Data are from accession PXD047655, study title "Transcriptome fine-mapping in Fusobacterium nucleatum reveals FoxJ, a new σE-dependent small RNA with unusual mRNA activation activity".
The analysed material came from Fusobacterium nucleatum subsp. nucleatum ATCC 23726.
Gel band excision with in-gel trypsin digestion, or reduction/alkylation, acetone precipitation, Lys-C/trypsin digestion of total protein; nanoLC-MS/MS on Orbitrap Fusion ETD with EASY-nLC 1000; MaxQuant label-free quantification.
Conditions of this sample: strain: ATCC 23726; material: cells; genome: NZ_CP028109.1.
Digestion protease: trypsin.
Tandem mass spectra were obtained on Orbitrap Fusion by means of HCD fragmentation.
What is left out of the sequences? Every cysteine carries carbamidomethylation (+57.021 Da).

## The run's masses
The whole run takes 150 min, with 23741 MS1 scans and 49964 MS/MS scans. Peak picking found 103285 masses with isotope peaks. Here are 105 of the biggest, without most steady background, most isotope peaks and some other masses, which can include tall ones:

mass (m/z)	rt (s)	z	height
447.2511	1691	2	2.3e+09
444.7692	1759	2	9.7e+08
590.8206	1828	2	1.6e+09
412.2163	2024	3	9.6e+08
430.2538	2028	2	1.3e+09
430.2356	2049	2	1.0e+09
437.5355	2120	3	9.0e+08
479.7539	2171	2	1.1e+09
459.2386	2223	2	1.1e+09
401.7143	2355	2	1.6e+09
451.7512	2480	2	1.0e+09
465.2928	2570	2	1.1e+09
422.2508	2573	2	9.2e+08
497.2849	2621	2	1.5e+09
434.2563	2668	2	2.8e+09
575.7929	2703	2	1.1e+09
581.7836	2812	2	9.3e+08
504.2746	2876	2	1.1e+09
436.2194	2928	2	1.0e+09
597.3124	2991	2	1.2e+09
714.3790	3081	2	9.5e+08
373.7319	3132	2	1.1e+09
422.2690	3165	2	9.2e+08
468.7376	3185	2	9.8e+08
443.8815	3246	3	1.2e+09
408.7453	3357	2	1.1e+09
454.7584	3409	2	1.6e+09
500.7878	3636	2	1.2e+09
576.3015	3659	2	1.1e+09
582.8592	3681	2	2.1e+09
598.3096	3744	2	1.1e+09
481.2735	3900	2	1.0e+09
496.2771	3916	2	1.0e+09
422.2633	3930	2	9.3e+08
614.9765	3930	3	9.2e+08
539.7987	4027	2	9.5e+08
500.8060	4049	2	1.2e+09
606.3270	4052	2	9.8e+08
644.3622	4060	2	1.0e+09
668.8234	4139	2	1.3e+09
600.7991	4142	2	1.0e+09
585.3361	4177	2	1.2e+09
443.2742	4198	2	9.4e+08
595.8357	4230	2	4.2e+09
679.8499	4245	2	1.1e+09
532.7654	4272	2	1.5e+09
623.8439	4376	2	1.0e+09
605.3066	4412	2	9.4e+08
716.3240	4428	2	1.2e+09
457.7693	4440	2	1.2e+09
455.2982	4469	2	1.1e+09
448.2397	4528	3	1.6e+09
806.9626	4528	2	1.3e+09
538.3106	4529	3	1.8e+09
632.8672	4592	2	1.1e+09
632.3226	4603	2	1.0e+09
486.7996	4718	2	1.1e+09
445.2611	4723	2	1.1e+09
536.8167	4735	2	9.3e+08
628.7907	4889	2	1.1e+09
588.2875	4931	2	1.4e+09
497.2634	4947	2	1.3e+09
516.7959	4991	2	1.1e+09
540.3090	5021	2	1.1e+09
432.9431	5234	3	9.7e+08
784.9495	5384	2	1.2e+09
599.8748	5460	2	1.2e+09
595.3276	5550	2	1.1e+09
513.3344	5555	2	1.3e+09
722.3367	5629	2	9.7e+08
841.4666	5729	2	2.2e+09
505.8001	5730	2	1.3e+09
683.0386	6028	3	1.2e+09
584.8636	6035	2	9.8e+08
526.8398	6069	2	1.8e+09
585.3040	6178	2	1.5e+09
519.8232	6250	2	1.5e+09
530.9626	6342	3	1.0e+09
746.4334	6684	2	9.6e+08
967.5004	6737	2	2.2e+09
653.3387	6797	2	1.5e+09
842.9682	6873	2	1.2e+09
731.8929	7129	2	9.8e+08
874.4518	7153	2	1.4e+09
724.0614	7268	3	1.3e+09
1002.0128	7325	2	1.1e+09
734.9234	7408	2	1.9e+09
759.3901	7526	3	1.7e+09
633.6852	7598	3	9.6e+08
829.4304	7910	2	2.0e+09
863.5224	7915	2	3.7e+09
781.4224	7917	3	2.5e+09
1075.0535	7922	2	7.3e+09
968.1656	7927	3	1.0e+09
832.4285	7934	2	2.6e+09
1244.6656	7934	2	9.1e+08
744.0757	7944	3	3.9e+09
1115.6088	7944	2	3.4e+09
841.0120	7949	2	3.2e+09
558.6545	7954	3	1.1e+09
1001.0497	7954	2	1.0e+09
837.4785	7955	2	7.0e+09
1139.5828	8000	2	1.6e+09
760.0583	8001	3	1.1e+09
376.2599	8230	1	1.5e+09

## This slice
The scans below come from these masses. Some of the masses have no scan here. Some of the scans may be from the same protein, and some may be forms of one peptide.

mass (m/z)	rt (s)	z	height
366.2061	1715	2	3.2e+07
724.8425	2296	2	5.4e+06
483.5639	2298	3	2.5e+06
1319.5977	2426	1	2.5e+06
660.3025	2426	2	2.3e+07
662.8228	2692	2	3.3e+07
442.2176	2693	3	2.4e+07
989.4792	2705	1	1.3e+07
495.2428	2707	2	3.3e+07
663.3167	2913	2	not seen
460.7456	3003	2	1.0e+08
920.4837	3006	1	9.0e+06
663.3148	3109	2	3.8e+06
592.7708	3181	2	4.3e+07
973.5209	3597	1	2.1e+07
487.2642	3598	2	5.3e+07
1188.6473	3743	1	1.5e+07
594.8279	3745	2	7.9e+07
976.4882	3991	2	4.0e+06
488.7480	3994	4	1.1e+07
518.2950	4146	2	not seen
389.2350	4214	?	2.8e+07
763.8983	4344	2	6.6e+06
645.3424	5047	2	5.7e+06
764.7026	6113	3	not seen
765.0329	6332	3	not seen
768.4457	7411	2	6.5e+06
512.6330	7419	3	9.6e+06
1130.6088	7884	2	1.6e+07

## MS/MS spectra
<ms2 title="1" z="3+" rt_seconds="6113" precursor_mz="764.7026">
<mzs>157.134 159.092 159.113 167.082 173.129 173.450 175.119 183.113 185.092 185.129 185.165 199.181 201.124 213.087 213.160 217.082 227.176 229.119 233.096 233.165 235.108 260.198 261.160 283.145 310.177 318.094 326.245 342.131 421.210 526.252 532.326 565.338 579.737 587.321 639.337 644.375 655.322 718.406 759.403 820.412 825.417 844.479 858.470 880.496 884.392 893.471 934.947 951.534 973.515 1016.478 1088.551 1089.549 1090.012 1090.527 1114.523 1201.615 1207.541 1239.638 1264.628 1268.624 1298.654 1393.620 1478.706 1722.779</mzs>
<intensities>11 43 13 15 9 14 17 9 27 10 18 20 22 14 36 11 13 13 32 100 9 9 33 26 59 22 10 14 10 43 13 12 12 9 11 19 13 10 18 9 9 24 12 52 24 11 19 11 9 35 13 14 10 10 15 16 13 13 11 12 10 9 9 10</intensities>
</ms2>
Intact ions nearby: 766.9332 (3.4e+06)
Fragment annotation:
m/z 233.165: a2
m/z 310.177: y2
m/z 159.092: W immonium
m/z 526.252: y4
m/z 1016.478: y16^2
m/z 261.160: b2
m/z 934.947: y15^2
m/z 639.337: y5
m/z 421.210: y3-H2O
m/z 1090.012: y17^2
m/z 825.417: y6
m/z 820.412: y13^2
Matches:
1. LFYNDQNDRISTWISEYK	90%
Source protein: ParB/Sulfiredoxin domain-containing protein (HMPREF0397_1791, D5RF06)

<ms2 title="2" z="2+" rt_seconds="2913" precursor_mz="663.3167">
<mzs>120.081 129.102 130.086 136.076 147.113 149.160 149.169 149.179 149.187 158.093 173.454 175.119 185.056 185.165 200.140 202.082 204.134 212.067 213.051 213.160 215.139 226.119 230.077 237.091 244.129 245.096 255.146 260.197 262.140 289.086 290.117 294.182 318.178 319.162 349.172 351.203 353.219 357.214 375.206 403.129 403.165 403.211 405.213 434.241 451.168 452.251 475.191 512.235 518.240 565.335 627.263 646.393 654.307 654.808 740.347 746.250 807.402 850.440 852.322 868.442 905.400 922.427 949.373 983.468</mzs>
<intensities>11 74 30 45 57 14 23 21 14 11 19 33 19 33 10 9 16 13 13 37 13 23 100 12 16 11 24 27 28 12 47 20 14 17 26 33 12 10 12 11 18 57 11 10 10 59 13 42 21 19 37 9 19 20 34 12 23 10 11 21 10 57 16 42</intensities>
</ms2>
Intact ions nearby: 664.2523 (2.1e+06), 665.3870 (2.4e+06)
Fragment annotation:
m/z 230.077: b2
m/z 129.102: y1-H2O
m/z 147.113: y1
m/z 136.076: Y immonium
m/z 983.468: y8
m/z 512.235: y4
m/z 627.263: y5
m/z 740.347: y6
m/z 130.086: y1-NH3
m/z 262.140: y2
m/z 349.172: y3
m/z 868.442: y7
m/z 654.808: precursor-NH3^2
m/z 654.307: precursor-H2O^2
m/z 244.129: y2-H2O
m/z 213.051: b2-NH3
m/z 212.067: b2-H2O
m/z 357.214: int. IDK
m/z 202.082: a2
Matches:
1. N(deam)NIDKIDYSDK	50%
2. NN(deam)IDKIDYSDK	50%
Source protein: ParB/Sulfiredoxin domain-containing protein (HMPREF0397_1791, D5RF06)

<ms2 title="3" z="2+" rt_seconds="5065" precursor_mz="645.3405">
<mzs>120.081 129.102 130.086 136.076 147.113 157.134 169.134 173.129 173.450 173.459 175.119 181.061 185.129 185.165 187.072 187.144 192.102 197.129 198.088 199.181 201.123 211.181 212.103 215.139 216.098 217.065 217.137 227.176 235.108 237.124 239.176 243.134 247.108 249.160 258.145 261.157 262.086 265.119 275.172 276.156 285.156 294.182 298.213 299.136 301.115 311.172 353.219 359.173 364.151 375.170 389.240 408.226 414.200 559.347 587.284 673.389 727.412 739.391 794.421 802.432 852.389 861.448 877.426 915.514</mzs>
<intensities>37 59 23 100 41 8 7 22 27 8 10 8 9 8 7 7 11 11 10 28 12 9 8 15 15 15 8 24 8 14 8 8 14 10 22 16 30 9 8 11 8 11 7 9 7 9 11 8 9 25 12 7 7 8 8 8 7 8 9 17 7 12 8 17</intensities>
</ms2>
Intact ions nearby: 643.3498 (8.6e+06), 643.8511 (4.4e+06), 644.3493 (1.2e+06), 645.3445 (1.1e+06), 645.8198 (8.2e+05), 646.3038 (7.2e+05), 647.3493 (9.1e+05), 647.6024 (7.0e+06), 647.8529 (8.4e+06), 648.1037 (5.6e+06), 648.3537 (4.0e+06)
Fragment annotation:
m/z 129.102: y1-H2O
m/z 147.113: y1
m/z 262.086: b2
m/z 375.170: b3
m/z 130.086: y1-NH3
m/z 258.145: y2-H2O
m/z 915.514: y8
m/z 802.432: y7
m/z 389.240: y3
m/z 276.156: y2
m/z 198.088: b2-CH4SO
m/z 311.172: b3-CH4SO
m/z 285.156: int. NGL
m/z 559.347: y5
m/z 673.389: y6
m/z 301.115: int. ENG
m/z 414.200: int. LENG
Matches:
1. M(ox)NLLENGLLEK	99%
Source protein: ParB/Sulfiredoxin domain-containing protein (HMPREF0397_1791, D5RF06)

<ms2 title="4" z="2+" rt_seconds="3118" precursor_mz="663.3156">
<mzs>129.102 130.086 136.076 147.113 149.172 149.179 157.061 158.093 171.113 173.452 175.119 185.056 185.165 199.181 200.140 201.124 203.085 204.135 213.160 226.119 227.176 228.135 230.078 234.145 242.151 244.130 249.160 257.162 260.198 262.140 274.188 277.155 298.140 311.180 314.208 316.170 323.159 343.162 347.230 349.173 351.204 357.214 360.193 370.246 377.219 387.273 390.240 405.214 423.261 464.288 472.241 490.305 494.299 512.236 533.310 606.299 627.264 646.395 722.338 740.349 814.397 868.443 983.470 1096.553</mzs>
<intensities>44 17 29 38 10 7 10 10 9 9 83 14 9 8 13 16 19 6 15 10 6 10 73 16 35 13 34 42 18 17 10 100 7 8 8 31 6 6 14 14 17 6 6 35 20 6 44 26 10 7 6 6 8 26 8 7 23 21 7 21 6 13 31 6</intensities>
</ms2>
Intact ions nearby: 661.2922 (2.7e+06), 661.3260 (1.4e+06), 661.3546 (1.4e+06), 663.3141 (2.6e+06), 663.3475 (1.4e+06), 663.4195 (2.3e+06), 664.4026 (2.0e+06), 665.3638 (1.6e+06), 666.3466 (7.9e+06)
Fragment annotation:
m/z 230.078: b2
m/z 129.102: y1-H2O
m/z 147.113: y1
m/z 983.470: y8
m/z 136.076: Y immonium
m/z 512.236: y4
m/z 627.264: y5
m/z 740.349: y6
m/z 262.140: y2
m/z 130.086: y1-NH3
m/z 349.173: y3
m/z 868.443: y7
m/z 244.130: y2-H2O
m/z 722.338: y6-H2O
m/z 606.299: y10^2
m/z 1096.553: y9
m/z 343.162: b3
m/z 814.397: b7
m/z 357.214: int. IDK
m/z 472.241: int. N(deam)IDK
Matches:
1. NN(deam)IDKIDYSDK	80%
2. N(deam)NIDKIDYSDK	15%
Source protein: ParB/Sulfiredoxin domain-containing protein (HMPREF0397_1791, D5RF06)

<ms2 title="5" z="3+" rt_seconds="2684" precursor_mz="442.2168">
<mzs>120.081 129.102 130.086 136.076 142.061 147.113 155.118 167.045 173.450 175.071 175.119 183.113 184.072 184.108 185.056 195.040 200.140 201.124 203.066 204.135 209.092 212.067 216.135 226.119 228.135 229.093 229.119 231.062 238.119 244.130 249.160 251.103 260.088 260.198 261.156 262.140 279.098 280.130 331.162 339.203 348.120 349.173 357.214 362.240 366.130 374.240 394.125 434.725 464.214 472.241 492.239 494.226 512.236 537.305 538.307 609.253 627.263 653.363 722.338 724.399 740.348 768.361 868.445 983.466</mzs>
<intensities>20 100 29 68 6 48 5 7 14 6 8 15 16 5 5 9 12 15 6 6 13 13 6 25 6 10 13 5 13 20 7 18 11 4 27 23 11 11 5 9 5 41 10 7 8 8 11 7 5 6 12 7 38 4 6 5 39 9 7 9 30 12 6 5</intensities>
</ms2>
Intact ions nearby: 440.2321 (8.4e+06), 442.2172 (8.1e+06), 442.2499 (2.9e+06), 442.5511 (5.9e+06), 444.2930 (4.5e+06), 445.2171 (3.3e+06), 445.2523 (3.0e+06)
Fragment annotation:
m/z 129.102: y1-H2O
m/z 136.076: Y immonium
m/z 147.113: y1
m/z 349.173: y3
m/z 627.263: y5
m/z 512.236: y4
m/z 740.348: y6
m/z 130.086: y1-NH3
m/z 262.140: y2
m/z 244.130: y2-H2O
m/z 251.103: int. YS
m/z 201.124: int. ID-CO
m/z 212.067: b2-NH3
m/z 229.119: int. ID
m/z 200.140: int. NI-CO
m/z 492.239: y8^2
m/z 279.098: int. DY
m/z 229.093: b2
m/z 357.214: int. IDK
m/z 366.130: int. DYS
m/z 434.725: y7^2
m/z 494.226: y4-H2O
m/z 722.338: y6-H2O
m/z 203.066: int. SD
m/z 472.241: int. DKID
m/z 175.071: int. SD-CO
m/z 868.445: y7
m/z 228.135: int. NI
m/z 983.466: y8
m/z 185.056: int. SD-H2O
m/z 348.120: int. DYS-H2O
m/z 609.253: y5-H2O
m/z 331.162: y3-H2O
Matches:
1. NNIDKIDYSDK	99%
Source protein: ParB/Sulfiredoxin domain-containing protein (HMPREF0397_1791, D5RF06)

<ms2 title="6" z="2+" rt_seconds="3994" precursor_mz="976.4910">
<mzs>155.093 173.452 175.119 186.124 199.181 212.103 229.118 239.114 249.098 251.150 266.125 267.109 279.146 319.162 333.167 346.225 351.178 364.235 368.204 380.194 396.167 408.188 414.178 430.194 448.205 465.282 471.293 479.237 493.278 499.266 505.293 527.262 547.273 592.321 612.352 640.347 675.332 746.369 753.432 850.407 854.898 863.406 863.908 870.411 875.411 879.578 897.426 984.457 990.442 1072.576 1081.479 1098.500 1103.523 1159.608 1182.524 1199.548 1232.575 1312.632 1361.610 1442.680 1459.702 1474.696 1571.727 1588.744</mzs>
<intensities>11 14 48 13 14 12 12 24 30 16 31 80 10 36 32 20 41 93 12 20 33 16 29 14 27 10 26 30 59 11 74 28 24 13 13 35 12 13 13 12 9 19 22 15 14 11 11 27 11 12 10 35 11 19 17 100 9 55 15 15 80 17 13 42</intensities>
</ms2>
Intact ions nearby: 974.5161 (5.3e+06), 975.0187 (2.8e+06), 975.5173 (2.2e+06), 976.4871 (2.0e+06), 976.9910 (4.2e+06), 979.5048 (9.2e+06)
Fragment annotation:
m/z 1199.548: y10
m/z 364.235: b3
m/z 1459.702: y12
m/z 267.109: int. HE
m/z 505.293: y4
m/z 493.278: b4
m/z 1312.632: y11
m/z 175.119: y1
m/z 1588.744: y13
m/z 1098.500: y9
m/z 640.347: b5
m/z 396.167: int. HEF-H2O
m/z 249.098: int. HE-H2O
m/z 414.178: int. HEF
m/z 527.262: int. IHEF
m/z 984.457: y8
m/z 239.114: int. HE-CO
m/z 863.908: y14^2+i
m/z 380.194: int. IHE
m/z 346.225: b3-H2O
m/z 863.406: y14^2
m/z 1182.524: y10-NH3
m/z 251.150: int. IH
m/z 1442.680: y12-NH3
m/z 199.181: a2
m/z 753.432: b6
m/z 1571.727: y13-NH3
m/z 612.352: a5
m/z 897.426: y7
m/z 465.282: a4
m/z 1081.479: y9-NH3
m/z 854.898: y14-NH3^2
Matches:
1. IIHEFITNSNYDAMKR	99%
Source protein: ParB/Sulfiredoxin domain-containing protein (HMPREF0397_1791, D5RF06)

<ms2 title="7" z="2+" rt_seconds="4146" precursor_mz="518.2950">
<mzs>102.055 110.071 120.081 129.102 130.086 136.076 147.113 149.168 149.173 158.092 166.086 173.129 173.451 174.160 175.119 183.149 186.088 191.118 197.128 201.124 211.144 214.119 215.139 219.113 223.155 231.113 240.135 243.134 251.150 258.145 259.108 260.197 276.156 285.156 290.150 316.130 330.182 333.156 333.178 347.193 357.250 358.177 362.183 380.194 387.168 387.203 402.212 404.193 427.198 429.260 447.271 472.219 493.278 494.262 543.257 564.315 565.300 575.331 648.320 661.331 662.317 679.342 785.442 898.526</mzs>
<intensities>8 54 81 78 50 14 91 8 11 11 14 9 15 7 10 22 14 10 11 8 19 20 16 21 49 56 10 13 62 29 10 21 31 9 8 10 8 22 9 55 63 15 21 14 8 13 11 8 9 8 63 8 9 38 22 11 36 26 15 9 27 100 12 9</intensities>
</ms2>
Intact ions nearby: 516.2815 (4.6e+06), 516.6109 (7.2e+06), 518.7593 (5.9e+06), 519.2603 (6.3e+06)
Fragment annotation:
m/z 679.342: b6
m/z 147.113: y1
m/z 129.102: y1-H2O
m/z 357.250: y3
m/z 251.150: b2
m/z 110.071: H immonium
m/z 130.086: y1-NH3
m/z 223.155: a2
m/z 362.183: b3-H2O
m/z 260.197: y2
m/z 380.194: b3
m/z 785.442: y7
m/z 564.315: b5
m/z 898.526: y8
m/z 493.278: b4
m/z 661.331: b6-H2O
m/z 102.055: E immonium
Matches:
1. HLELADPLK	99%
Source protein: ParB/Sulfiredoxin domain-containing protein (HMPREF0397_1791, D5RF06)

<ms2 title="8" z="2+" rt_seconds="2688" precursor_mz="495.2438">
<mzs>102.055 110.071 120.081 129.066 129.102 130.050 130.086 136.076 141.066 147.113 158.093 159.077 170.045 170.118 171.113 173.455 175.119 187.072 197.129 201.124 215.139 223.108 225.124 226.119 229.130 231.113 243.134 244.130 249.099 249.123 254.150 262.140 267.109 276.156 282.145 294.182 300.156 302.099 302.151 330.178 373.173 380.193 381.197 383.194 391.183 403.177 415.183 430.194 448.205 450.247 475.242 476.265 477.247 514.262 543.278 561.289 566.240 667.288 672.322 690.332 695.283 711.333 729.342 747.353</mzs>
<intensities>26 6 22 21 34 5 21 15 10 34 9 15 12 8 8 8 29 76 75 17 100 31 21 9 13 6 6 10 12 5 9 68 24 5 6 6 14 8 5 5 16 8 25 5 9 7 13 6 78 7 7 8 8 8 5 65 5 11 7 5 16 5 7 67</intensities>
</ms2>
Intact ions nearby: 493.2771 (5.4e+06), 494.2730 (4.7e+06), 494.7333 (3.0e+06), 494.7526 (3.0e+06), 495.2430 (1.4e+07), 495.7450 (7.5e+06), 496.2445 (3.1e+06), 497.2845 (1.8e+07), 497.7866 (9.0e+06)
Fragment annotation:
m/z 215.139: a2
m/z 448.205: y4
m/z 187.072: int. GE
m/z 262.140: y2
m/z 747.353: y7
m/z 561.289: y5
m/z 147.113: y1
m/z 129.102: y1-H2O
m/z 102.055: a1
m/z 130.086: y1-NH3
m/z 225.124: b2-H2O
m/z 373.173: y3-H2O
m/z 159.077: int. GE-CO
m/z 300.156: b3
m/z 415.183: int. LGED
m/z 244.130: y2-H2O
m/z 391.183: y3
m/z 302.099: int. GED
m/z 171.113: int. IG
m/z 729.342: y7-H2O
m/z 672.322: y6-H2O
m/z 430.194: y4-H2O
m/z 282.145: b3-H2O
m/z 243.134: b2
m/z 690.332: y6
m/z 543.278: y5-H2O
Matches:
1. EIGELGEDK	99%
Source protein: ParB/Sulfiredoxin domain-containing protein (HMPREF0397_1791, D5RF06)

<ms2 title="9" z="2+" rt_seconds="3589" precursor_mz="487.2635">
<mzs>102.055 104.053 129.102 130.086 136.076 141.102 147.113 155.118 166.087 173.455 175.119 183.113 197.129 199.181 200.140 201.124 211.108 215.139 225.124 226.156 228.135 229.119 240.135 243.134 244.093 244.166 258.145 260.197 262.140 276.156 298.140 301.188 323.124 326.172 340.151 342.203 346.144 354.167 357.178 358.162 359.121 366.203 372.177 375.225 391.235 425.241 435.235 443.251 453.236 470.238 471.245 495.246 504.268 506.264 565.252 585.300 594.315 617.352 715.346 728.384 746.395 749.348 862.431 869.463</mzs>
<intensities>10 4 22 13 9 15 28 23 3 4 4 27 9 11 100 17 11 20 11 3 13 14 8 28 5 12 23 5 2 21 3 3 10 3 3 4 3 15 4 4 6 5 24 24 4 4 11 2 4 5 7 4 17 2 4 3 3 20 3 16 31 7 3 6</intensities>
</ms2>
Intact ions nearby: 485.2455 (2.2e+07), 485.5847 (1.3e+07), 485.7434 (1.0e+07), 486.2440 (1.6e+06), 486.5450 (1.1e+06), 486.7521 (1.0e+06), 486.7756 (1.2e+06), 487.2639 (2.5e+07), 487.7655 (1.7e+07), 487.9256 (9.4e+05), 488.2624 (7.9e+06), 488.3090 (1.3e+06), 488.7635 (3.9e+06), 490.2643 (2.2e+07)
Fragment annotation:
m/z 200.140: a2
m/z 746.395: y6
m/z 243.134: int. IE
m/z 147.113: y1
m/z 372.177: int. EIE
m/z 375.225: y3
m/z 258.145: y2-H2O
m/z 129.102: y1-H2O
m/z 276.156: y2
m/z 215.139: int. IE-CO
m/z 617.352: y5
m/z 504.268: y4
m/z 201.124: int. EV-CO
m/z 728.384: y6-H2O
m/z 354.167: int. EIE-H2O
m/z 229.119: int. EV
m/z 130.086: y1-NH3
m/z 228.135: b2
m/z 225.124: int. IE-H2O
m/z 211.108: b2-NH3
m/z 102.055: E immonium
m/z 471.245: int. EIEV
m/z 453.236: b4-NH3
m/z 357.178: b3
m/z 342.203: int. IEV
m/z 358.162: int. EVE
m/z 340.151: b3-NH3
Matches:
1. NIEIEVEK	99%
Source protein: ParB/Sulfiredoxin domain-containing protein (HMPREF0397_1791, D5RF06)
Likely also present: IINEDFPK/2 at m/z 488.26, with y2 244.166, y3 391.235, y4 506.264, y6 749.348, y7 862.431

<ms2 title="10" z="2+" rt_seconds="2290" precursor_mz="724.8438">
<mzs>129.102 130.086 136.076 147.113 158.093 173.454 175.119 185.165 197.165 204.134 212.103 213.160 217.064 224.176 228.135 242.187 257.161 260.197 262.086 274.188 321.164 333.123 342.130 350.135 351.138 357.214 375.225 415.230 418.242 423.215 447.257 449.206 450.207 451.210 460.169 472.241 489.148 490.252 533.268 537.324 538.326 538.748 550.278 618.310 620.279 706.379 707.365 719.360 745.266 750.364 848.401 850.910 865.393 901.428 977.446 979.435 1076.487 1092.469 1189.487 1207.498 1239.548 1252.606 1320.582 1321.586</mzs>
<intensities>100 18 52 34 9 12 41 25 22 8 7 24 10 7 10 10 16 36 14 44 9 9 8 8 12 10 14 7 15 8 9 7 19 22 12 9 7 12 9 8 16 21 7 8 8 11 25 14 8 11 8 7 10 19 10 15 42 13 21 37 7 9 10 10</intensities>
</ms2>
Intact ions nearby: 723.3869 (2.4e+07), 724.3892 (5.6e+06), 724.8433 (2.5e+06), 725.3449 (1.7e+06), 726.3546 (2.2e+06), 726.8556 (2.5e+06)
Fragment annotation:
m/z 129.102: y1-H2O
m/z 1207.498: y10
m/z 260.197: y2
m/z 147.113: y1
m/z 1189.487: b10
m/z 130.086: y1-NH3
m/z 719.360: y6
m/z 375.225: y3
m/z 1092.469: y9
m/z 460.169: int. TQDD
m/z 490.252: y4
m/z 242.187: b2
m/z 977.446: y8
m/z 1321.586: y11+i
m/z 1320.582: y11
m/z 357.214: b3
m/z 472.241: b4
m/z 618.310: y5
m/z 848.401: y7
m/z 489.148: int. N(deam)DEE
m/z 224.176: b2-H2O
Matches:
1. KIN(deam)DEETQDDLK	99%
Source protein: ParB/Sulfiredoxin domain-containing protein (HMPREF0397_1791, D5RF06)

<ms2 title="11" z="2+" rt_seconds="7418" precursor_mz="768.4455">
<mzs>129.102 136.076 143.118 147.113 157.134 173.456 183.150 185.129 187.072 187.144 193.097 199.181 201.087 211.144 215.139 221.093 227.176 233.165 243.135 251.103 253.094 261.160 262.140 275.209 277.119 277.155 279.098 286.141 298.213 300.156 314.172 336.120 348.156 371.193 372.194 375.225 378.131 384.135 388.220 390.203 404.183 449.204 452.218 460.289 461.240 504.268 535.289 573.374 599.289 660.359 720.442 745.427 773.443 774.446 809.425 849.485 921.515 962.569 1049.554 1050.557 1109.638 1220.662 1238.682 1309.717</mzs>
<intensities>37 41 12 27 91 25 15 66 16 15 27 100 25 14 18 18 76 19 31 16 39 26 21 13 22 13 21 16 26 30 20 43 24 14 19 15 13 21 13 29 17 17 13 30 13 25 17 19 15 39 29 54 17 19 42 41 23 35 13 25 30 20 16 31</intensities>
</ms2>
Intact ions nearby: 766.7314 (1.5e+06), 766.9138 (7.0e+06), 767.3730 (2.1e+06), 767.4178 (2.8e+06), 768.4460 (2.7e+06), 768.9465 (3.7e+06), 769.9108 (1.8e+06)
Fragment annotation:
m/z 199.181: a2
m/z 227.176: b2
m/z 849.485: y7
m/z 129.102: y1-H2O
m/z 962.569: y8
m/z 1309.717: y11
m/z 1109.638: y9
m/z 460.289: y4
m/z 390.203: int. EFL
m/z 720.442: y6
m/z 147.113: y1
m/z 298.213: b3
m/z 348.156: int. AEF
m/z 314.172: int. LAE
m/z 1220.662: y10-H2O
m/z 372.194: int. EFL-H2O
m/z 573.374: y5
m/z 1238.682: y10
m/z 461.240: int. LAEF
m/z 275.209: y2
Matches:
1. LLAEFLEFINAKK	99%
Source protein: ParB/Sulfiredoxin domain-containing protein (HMPREF0397_1791, D5RF06)

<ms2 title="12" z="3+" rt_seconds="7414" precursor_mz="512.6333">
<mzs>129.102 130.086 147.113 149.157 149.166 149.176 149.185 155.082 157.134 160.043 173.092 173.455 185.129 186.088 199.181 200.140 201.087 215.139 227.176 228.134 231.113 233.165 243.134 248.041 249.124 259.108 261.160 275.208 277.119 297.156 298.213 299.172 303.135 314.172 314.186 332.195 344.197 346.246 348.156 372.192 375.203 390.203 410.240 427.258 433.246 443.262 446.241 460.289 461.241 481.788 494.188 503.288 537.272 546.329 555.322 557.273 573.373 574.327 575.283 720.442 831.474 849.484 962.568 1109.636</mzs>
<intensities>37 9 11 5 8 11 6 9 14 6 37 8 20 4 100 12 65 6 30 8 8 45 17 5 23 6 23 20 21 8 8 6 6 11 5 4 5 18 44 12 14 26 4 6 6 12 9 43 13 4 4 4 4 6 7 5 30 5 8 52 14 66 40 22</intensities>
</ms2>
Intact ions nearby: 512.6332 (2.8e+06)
The same neutral mass as scan 11, at another charge and at about the same time. Recurring here: scan 11's y1, y2, y4, y5, y6, y7, y8 and y9.
Fragment annotation:
m/z 199.181: a2
m/z 849.484: y7
m/z 201.087: int. AE
m/z 720.442: y6
m/z 233.165: int. FL-CO
m/z 348.156: int. AEF
m/z 460.289: y4
m/z 962.568: y8
m/z 129.102: y1-H2O
m/z 173.092: int. AE-CO
m/z 227.176: b2
m/z 573.373: y5
m/z 390.203: int. EFL
m/z 261.160: int. FL
m/z 249.124: int. EF-CO
m/z 1109.636: y9
m/z 277.119: int. EF
m/z 185.129: int. LA
m/z 275.208: y2
m/z 346.246: y3
m/z 243.134: int. LE
m/z 157.134: int. LA-CO
m/z 831.474: y7-H2O
m/z 375.203: int. FIN
m/z 461.241: int. LAEF
m/z 200.140: int. AK
m/z 372.192: int. EFL-H2O
m/z 443.262: y4-NH3
m/z 147.113: y1
m/z 314.172: int. LAE
m/z 446.241: int. FINA
m/z 130.086: y1-NH3
m/z 298.213: b3
m/z 228.134: int. IN
m/z 555.322: y9^2
m/z 259.108: int. EF-H2O
m/z 299.172: int. INA
m/z 215.139: int. LE-CO
m/z 427.258: b4
m/z 546.329: a5
m/z 574.327: b5
m/z 314.186: int. NAK
m/z 503.288: int. LEFI
m/z 186.088: int. NA
m/z 481.788: y8^2
m/z 537.272: int. FLEF
Matches:
1. LLAEFLEFINAKK	99%
Source protein: ParB/Sulfiredoxin domain-containing protein (HMPREF0397_1791, D5RF06)

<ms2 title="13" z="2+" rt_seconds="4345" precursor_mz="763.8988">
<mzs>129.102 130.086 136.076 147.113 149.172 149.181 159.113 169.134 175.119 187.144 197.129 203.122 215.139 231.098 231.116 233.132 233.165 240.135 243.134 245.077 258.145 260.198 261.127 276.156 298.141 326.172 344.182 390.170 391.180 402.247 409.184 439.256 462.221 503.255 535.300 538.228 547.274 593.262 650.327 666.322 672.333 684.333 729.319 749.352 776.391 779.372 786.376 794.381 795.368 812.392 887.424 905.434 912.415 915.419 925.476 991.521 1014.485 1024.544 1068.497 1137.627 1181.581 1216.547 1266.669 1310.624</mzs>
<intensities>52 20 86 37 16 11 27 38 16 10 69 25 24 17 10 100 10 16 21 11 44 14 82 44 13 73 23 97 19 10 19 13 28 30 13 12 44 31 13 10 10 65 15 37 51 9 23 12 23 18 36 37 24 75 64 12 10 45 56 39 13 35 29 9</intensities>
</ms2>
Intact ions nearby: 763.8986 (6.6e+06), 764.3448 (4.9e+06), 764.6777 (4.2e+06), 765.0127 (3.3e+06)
Fragment annotation:
m/z 233.132: a2
m/z 390.170: b3
m/z 261.127: b2
m/z 326.172: b3-CH4SO
m/z 197.129: b2-CH4SO
m/z 684.333: y6
m/z 925.476: y8
m/z 129.102: y1-H2O
m/z 1024.544: y9
m/z 547.274: y5
m/z 276.156: y2
m/z 258.145: y2-H2O
m/z 1137.627: y10
m/z 147.113: y1
m/z 503.255: b4
m/z 1266.669: y11
m/z 215.139: int. LE-CO
m/z 795.368: y7-NH3
m/z 243.134: int. LE
m/z 130.086: y1-NH3
m/z 409.184: int. HGVD
m/z 391.180: y3
m/z 812.392: y7
m/z 439.256: b4-CH4SO
m/z 794.381: y7-H2O
m/z 245.077: int. DE
m/z 666.322: y6-H2O
Matches:
1. M(ox)LELVLQHGVDEK	99%
Source protein: ParB/Sulfiredoxin domain-containing protein (HMPREF0397_1791, D5RF06)

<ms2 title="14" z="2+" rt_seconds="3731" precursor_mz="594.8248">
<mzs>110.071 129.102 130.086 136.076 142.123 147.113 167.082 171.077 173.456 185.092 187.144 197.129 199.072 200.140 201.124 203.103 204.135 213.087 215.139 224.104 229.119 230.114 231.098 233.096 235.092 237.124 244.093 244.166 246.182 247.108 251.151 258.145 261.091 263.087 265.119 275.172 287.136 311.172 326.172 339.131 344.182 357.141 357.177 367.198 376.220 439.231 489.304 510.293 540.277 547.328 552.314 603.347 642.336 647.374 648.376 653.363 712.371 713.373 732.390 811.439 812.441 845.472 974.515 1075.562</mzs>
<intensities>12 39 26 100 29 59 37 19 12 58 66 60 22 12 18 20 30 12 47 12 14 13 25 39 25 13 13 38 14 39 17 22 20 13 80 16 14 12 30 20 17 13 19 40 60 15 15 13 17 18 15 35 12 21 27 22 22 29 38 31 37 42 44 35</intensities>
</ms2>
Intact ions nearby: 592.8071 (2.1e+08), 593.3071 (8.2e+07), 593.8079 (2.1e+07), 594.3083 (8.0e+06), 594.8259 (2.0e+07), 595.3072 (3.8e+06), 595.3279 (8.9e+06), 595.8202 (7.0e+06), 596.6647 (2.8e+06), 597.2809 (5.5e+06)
Fragment annotation:
m/z 187.144: a2
m/z 376.220: y3
m/z 197.129: b2-H2O
m/z 147.113: y1
m/z 215.139: b2
m/z 974.515: y8
m/z 845.472: y7
m/z 129.102: y1-H2O
m/z 732.390: y6
m/z 603.347: y5
m/z 1075.562: y9
m/z 326.172: b3-H2O
m/z 130.086: y1-NH3
m/z 258.145: y2-NH3
m/z 357.177: int. LEN
m/z 344.182: b3
m/z 275.172: y2
m/z 489.304: y4
Matches:
1. ITELENITQK	90%
Source protein: ParB/Sulfiredoxin domain-containing protein (HMPREF0397_1791, D5RF06)

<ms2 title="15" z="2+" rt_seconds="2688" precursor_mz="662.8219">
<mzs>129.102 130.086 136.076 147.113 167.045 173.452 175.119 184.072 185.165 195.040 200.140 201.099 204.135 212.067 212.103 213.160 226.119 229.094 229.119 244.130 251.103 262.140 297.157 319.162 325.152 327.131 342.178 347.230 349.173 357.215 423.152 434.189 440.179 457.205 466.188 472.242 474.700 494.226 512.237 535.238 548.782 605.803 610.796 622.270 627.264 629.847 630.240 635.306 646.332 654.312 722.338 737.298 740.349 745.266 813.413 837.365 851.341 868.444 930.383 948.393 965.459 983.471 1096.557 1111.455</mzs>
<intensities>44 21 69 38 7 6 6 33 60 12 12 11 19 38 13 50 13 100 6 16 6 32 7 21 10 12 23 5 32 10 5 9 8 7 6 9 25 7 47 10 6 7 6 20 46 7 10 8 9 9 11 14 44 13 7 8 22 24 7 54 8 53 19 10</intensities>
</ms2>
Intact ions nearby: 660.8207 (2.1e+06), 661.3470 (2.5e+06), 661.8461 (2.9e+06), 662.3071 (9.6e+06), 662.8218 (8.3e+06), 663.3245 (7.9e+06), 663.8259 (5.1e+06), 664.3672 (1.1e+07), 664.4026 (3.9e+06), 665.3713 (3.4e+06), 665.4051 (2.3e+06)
The same neutral mass as scan 5, in a different charge state and at about the same time. Recurring here: scan 5's y1, y2, y3, y4, y5, y6, y7 and y8.
Fragment annotation:
m/z 229.094: b2
m/z 136.076: Y immonium
m/z 983.471: y8
m/z 512.237: y4
m/z 627.264: y5
m/z 129.102: y1-H2O
m/z 740.349: y6
m/z 212.067: b2-NH3
m/z 147.113: y1
m/z 262.140: y2
m/z 349.173: y3
m/z 868.444: y7
m/z 342.178: b3
m/z 130.086: y1-NH3
m/z 1096.557: y9
m/z 244.130: y2-H2O
m/z 201.099: a2
m/z 722.338: y6-H2O
m/z 325.152: b3-NH3
m/z 357.215: int. IDK
m/z 654.312: precursor-NH3^2
m/z 472.242: int. DKID
m/z 440.179: b4-NH3
m/z 965.459: y8-H2O
m/z 813.413: b7
m/z 494.226: y4-H2O
m/z 605.803: y10^2
m/z 457.205: b4
m/z 229.119: int. ID
m/z 251.103: int. YS
m/z 548.782: y9^2
Matches:
1. NNIDKIDYSDK	99%
Source protein: ParB/Sulfiredoxin domain-containing protein (HMPREF0397_1791, D5RF06)
Likely also present: VLYPNDSTDDGK/2 at m/z 662.31, with y2 204.135, b2 213.160, y3 319.162, y4 434.189, y5 535.238, y6 622.270, y7 737.298, y8 851.341, y9 948.393, y10 1111.455

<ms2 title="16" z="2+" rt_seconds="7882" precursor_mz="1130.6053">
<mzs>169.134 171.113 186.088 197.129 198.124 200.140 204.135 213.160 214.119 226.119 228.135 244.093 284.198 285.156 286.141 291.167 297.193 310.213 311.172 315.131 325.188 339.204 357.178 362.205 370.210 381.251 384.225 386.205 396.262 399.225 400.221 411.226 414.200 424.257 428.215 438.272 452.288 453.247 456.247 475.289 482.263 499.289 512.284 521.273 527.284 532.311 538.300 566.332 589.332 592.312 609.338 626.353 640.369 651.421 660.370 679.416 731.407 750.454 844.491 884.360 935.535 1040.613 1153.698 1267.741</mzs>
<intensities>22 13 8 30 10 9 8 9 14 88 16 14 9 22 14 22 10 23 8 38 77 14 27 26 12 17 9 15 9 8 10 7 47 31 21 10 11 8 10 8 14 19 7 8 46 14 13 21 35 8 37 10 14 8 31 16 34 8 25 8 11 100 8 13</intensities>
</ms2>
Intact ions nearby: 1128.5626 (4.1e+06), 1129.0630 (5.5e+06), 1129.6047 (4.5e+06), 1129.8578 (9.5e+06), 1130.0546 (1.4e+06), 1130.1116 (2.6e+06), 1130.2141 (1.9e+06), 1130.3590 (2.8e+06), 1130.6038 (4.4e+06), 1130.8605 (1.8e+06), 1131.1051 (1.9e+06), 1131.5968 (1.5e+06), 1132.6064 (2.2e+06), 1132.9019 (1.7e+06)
Fragment annotation: no ion series assigned
Matches: unassigned

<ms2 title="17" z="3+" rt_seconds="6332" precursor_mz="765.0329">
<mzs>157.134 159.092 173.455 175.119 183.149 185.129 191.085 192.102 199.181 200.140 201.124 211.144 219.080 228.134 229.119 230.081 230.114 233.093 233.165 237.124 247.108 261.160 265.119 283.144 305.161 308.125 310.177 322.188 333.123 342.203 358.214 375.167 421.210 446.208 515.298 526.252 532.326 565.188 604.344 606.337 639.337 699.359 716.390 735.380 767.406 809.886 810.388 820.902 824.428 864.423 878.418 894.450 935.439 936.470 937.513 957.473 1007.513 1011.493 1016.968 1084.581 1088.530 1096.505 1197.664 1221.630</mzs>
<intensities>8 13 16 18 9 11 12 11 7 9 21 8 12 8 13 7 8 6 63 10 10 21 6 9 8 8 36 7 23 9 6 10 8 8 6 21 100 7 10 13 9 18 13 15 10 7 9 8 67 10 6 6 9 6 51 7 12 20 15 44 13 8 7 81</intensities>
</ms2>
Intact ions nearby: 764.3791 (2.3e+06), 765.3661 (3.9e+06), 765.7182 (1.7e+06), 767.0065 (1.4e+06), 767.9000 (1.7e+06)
Against scan 1, this peptide measures about 0.99 Da heavier. Recurring here: scan 1's b2, y2, y4 and y5. Moved by the same mass, divided by the ion's charge: scan 1's y13^2 to 820.902, y15^2 to 935.439, y16^2 to 1016.968.
Fragment annotation:
m/z 233.165: a2
m/z 310.177: y2
m/z 526.252: y4
m/z 261.160: b2
m/z 699.359: y11^2
m/z 1016.968: y16^2
m/z 159.092: W immonium
m/z 375.167: int. STW
m/z 639.337: y5
m/z 935.439: y15^2
m/z 820.902: y13^2
m/z 421.210: y3-H2O
m/z 878.418: y14^2
Matches:
1. LFYNDQN(deam)DRISTWISEYK	85%
Source protein: ParB/Sulfiredoxin domain-containing protein (HMPREF0397_1791, D5RF06)

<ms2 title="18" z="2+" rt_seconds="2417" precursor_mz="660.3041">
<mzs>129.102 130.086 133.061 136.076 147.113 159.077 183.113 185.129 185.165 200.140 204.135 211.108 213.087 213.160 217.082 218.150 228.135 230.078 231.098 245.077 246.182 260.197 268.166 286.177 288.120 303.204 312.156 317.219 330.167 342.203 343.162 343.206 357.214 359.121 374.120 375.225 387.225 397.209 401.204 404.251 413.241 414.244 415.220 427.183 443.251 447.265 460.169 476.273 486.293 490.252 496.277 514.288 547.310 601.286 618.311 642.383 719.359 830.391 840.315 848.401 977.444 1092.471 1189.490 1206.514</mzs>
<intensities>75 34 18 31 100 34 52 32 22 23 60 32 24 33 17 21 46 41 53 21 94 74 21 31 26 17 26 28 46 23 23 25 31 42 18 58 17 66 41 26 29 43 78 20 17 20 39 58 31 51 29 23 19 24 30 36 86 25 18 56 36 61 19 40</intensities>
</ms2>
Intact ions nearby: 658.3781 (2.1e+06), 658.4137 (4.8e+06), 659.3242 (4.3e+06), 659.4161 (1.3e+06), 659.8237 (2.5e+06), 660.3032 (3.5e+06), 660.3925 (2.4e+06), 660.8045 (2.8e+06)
Relative to scan 10, this peptide measures about 129.08 Da lighter. Recurring here: that scan's y2, y3, y4, y5, y6, y7, y8 and y9. Moved by the same mass: scan 10's b3 to 228.135 (b2 here), b4 to 343.162 (b3 here).
Fragment annotation:
m/z 147.113: y1
m/z 719.359: y6
m/z 129.102: y1-H2O
m/z 260.197: y2
m/z 1092.471: y9
m/z 375.225: y3
m/z 848.401: y7
m/z 490.252: y4
m/z 228.135: b2
m/z 359.121: int. NDE
m/z 1206.514: y10
m/z 460.169: int. TQDD
m/z 977.444: y8
m/z 130.086: y1-NH3
m/z 211.108: b2-NH3
m/z 357.214: y3-H2O
m/z 618.311: y5
m/z 830.391: y7-H2O
m/z 601.286: y5-NH3
m/z 343.162: b3
m/z 200.140: a2
m/z 1189.490: y10-NH3
m/z 374.120: int. DEE
Matches:
1. INDEETQDDLK	99%
Source protein: ParB/Sulfiredoxin domain-containing protein (HMPREF0397_1791, D5RF06)

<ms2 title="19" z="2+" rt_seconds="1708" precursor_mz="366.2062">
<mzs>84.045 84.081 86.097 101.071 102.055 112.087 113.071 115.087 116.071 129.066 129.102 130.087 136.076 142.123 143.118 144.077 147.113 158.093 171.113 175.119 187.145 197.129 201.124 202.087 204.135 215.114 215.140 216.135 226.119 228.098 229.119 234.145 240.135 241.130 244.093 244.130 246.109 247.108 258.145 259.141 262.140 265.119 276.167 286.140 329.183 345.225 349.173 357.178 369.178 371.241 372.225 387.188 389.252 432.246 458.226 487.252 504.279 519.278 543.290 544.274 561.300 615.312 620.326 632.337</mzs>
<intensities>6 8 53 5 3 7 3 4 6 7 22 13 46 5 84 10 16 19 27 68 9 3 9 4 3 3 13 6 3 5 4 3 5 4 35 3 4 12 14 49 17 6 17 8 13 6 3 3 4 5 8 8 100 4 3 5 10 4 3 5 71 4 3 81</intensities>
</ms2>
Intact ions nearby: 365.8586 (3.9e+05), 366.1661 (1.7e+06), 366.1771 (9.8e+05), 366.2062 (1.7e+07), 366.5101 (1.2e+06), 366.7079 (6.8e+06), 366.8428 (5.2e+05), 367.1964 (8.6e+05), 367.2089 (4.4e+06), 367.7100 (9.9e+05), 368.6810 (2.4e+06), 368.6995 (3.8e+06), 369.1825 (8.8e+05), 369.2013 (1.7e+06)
Fragment annotation:
m/z 389.252: y3
m/z 143.118: a2
m/z 632.337: y6
m/z 561.300: y5
m/z 175.119: y1
m/z 86.097: L/I immonium
m/z 259.141: y2-NH3
m/z 244.093: int. AGD
m/z 171.113: b2
m/z 158.093: y1-NH3
m/z 276.167: y2
m/z 215.140: int. IT
m/z 504.279: y4
m/z 187.145: int. IT-CO
m/z 201.124: int. DI-CO
m/z 286.140: int. GDI
m/z 387.188: int. GDIT
m/z 372.225: y3-NH3
m/z 129.066: int. AG
m/z 112.087: R-NH3 immonium
m/z 101.071: int. AG-CO
m/z 487.252: y4-NH3
m/z 371.241: y3-H2O
m/z 544.274: y5-NH3
m/z 229.119: int. DI
m/z 615.312: y6-NH3
m/z 543.290: y5-H2O
m/z 197.129: int. IT-H2O
m/z 244.130: y4-NH3^2
m/z 357.178: int. AGDI
Matches:
1. VAGDITR	98%
Source protein: ParB/Sulfiredoxin domain-containing protein (HMPREF0397_1791, D5RF06)

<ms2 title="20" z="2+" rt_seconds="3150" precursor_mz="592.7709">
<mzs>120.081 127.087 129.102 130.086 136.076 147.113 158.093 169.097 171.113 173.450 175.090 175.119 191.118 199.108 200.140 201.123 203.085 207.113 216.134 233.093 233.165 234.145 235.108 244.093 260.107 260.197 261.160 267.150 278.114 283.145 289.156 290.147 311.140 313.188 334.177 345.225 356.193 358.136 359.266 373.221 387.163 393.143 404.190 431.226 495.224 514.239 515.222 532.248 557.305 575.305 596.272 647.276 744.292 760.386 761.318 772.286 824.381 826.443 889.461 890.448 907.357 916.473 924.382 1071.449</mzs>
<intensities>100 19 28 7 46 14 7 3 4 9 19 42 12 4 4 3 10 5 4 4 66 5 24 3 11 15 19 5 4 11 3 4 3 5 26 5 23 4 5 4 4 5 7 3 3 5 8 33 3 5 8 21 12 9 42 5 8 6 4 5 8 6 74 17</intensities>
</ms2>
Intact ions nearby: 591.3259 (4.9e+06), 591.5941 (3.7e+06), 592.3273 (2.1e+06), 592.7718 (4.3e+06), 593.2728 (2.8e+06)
Fragment annotation:
m/z 120.081: F immonium
m/z 924.382: y7
m/z 233.165: a2
m/z 136.076: Y immonium
m/z 761.318: y6
m/z 175.119: y1
m/z 532.248: y4
m/z 647.276: y5
m/z 261.160: b2
m/z 1071.449: y8
m/z 744.292: y6-NH3
m/z 283.145: int. FY-CO
m/z 515.222: y4-NH3
m/z 907.357: y7-NH3
m/z 404.190: y3
m/z 158.093: y1-NH3
m/z 393.143: int. YND
m/z 514.239: y4-H2O
m/z 278.114: int. YN
m/z 290.147: y2
m/z 387.163: y3-NH3
m/z 358.136: int. NDQ
m/z 311.140: int. FY
m/z 244.093: int. DQ
Matches:
1. LFYNDQNDR	99%
Source protein: ParB/Sulfiredoxin domain-containing protein (HMPREF0397_1791, D5RF06)

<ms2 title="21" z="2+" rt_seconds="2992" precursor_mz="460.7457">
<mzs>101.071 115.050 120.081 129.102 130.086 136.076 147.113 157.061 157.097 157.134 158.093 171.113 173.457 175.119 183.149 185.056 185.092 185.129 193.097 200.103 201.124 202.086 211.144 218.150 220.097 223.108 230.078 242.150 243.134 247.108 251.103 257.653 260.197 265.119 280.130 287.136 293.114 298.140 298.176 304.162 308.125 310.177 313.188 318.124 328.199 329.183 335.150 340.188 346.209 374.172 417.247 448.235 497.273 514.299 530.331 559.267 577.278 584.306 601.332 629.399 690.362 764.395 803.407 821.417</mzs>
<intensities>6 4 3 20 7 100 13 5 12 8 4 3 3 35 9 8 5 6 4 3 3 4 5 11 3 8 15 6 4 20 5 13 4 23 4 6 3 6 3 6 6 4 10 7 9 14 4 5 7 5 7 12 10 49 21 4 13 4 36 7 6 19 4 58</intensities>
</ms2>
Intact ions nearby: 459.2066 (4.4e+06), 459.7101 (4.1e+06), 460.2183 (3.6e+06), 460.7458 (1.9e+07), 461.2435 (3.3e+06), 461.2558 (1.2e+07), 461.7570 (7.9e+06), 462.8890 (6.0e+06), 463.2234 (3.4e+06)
Fragment annotation:
m/z 136.076: Y immonium
m/z 821.417: y7
m/z 514.299: y4
m/z 601.332: y5
m/z 175.119: y1
m/z 129.102: a2
m/z 764.395: y6
m/z 257.653: y4^2
m/z 157.097: b2
m/z 497.273: y4-NH3
m/z 183.149: int. PI-CO
m/z 223.108: int. YS-CO
m/z 417.247: y3
m/z 308.125: int. GYS
m/z 287.136: y2-NH3
m/z 304.162: y2
m/z 251.103: int. YS
m/z 211.144: int. PI
m/z 185.092: int. SP
m/z 340.188: int. PIE
m/z 803.407: y7-H2O
m/z 243.134: int. IE
m/z 584.306: y5-NH3
m/z 158.093: y1-NH3
m/z 298.176: int. SPI
Matches:
1. VGYSPIER	99%
Source protein: ParB/Sulfiredoxin domain-containing protein (HMPREF0397_1791, D5RF06)

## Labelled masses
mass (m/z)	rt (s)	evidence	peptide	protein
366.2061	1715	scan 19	VAGDITR	ParB/Sulfiredoxin domain-containing protein (D5RF06)
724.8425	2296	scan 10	KIN(deam)DEETQDDLK	ParB/Sulfiredoxin domain-containing protein (D5RF06)
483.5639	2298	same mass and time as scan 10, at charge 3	KIN(deam)DEETQDDLK	ParB/Sulfiredoxin domain-containing protein (D5RF06)
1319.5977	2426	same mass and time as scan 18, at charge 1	INDEETQDDLK	ParB/Sulfiredoxin domain-containing protein (D5RF06)
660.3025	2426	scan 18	INDEETQDDLK	ParB/Sulfiredoxin domain-containing protein (D5RF06)
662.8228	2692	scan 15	NNIDKIDYSDK	ParB/Sulfiredoxin domain-containing protein (D5RF06)
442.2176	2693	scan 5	NNIDKIDYSDK	ParB/Sulfiredoxin domain-containing protein (D5RF06)
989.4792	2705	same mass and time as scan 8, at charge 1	EIGELGEDK	ParB/Sulfiredoxin domain-containing protein (D5RF06)
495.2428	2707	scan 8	EIGELGEDK	ParB/Sulfiredoxin domain-containing protein (D5RF06)
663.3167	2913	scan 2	N(deam)NIDKIDYSDK (site uncertain)	ParB/Sulfiredoxin domain-containing protein (D5RF06)
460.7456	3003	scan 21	VGYSPIER	ParB/Sulfiredoxin domain-containing protein (D5RF06)
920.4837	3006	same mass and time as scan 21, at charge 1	VGYSPIER	ParB/Sulfiredoxin domain-containing protein (D5RF06)
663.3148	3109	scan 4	NN(deam)IDKIDYSDK (site uncertain)	ParB/Sulfiredoxin domain-containing protein (D5RF06)
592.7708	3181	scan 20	LFYNDQNDR	ParB/Sulfiredoxin domain-containing protein (D5RF06)
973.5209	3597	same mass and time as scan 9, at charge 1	NIEIEVEK	ParB/Sulfiredoxin domain-containing protein (D5RF06)
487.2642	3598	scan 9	NIEIEVEK	ParB/Sulfiredoxin domain-containing protein (D5RF06)
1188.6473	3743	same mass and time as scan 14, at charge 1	ITELENITQK	ParB/Sulfiredoxin domain-containing protein (D5RF06)
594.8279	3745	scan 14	ITELENITQK	ParB/Sulfiredoxin domain-containing protein (D5RF06)
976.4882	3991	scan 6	IIHEFITNSNYDAMKR	ParB/Sulfiredoxin domain-containing protein (D5RF06)
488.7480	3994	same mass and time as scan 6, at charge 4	IIHEFITNSNYDAMKR	ParB/Sulfiredoxin domain-containing protein (D5RF06)
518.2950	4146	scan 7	HLELADPLK	ParB/Sulfiredoxin domain-containing protein (D5RF06)
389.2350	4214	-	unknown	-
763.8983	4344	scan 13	M(ox)LELVLQHGVDEK	ParB/Sulfiredoxin domain-containing protein (D5RF06)
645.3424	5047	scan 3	M(ox)NLLENGLLEK	ParB/Sulfiredoxin domain-containing protein (D5RF06)
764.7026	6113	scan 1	LFYNDQNDRISTWISEYK	ParB/Sulfiredoxin domain-containing protein (D5RF06)
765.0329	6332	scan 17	LFYNDQN(deam)DRISTWISEYK	ParB/Sulfiredoxin domain-containing protein (D5RF06)
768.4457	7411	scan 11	LLAEFLEFINAKK	ParB/Sulfiredoxin domain-containing protein (D5RF06)
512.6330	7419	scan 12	LLAEFLEFINAKK	ParB/Sulfiredoxin domain-containing protein (D5RF06)
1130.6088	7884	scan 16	unknown	-

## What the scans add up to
- Scans 1, 2, 3, 4, 5, 6, 7, 8, 9, 10, 11, 12, 13, 14, 15, 17, 18, 19, 20 and 21: 15 peptides of ParB/Sulfiredoxin domain-containing protein (HMPREF0397_1791, D5RF06). These scans cover residues 1-11, 41-58, 61-71, 77-92, 155-175, 204-211, 214-226, 233-241, 249-260, 320-328, 345-351 and 388-397 of its 405 residues.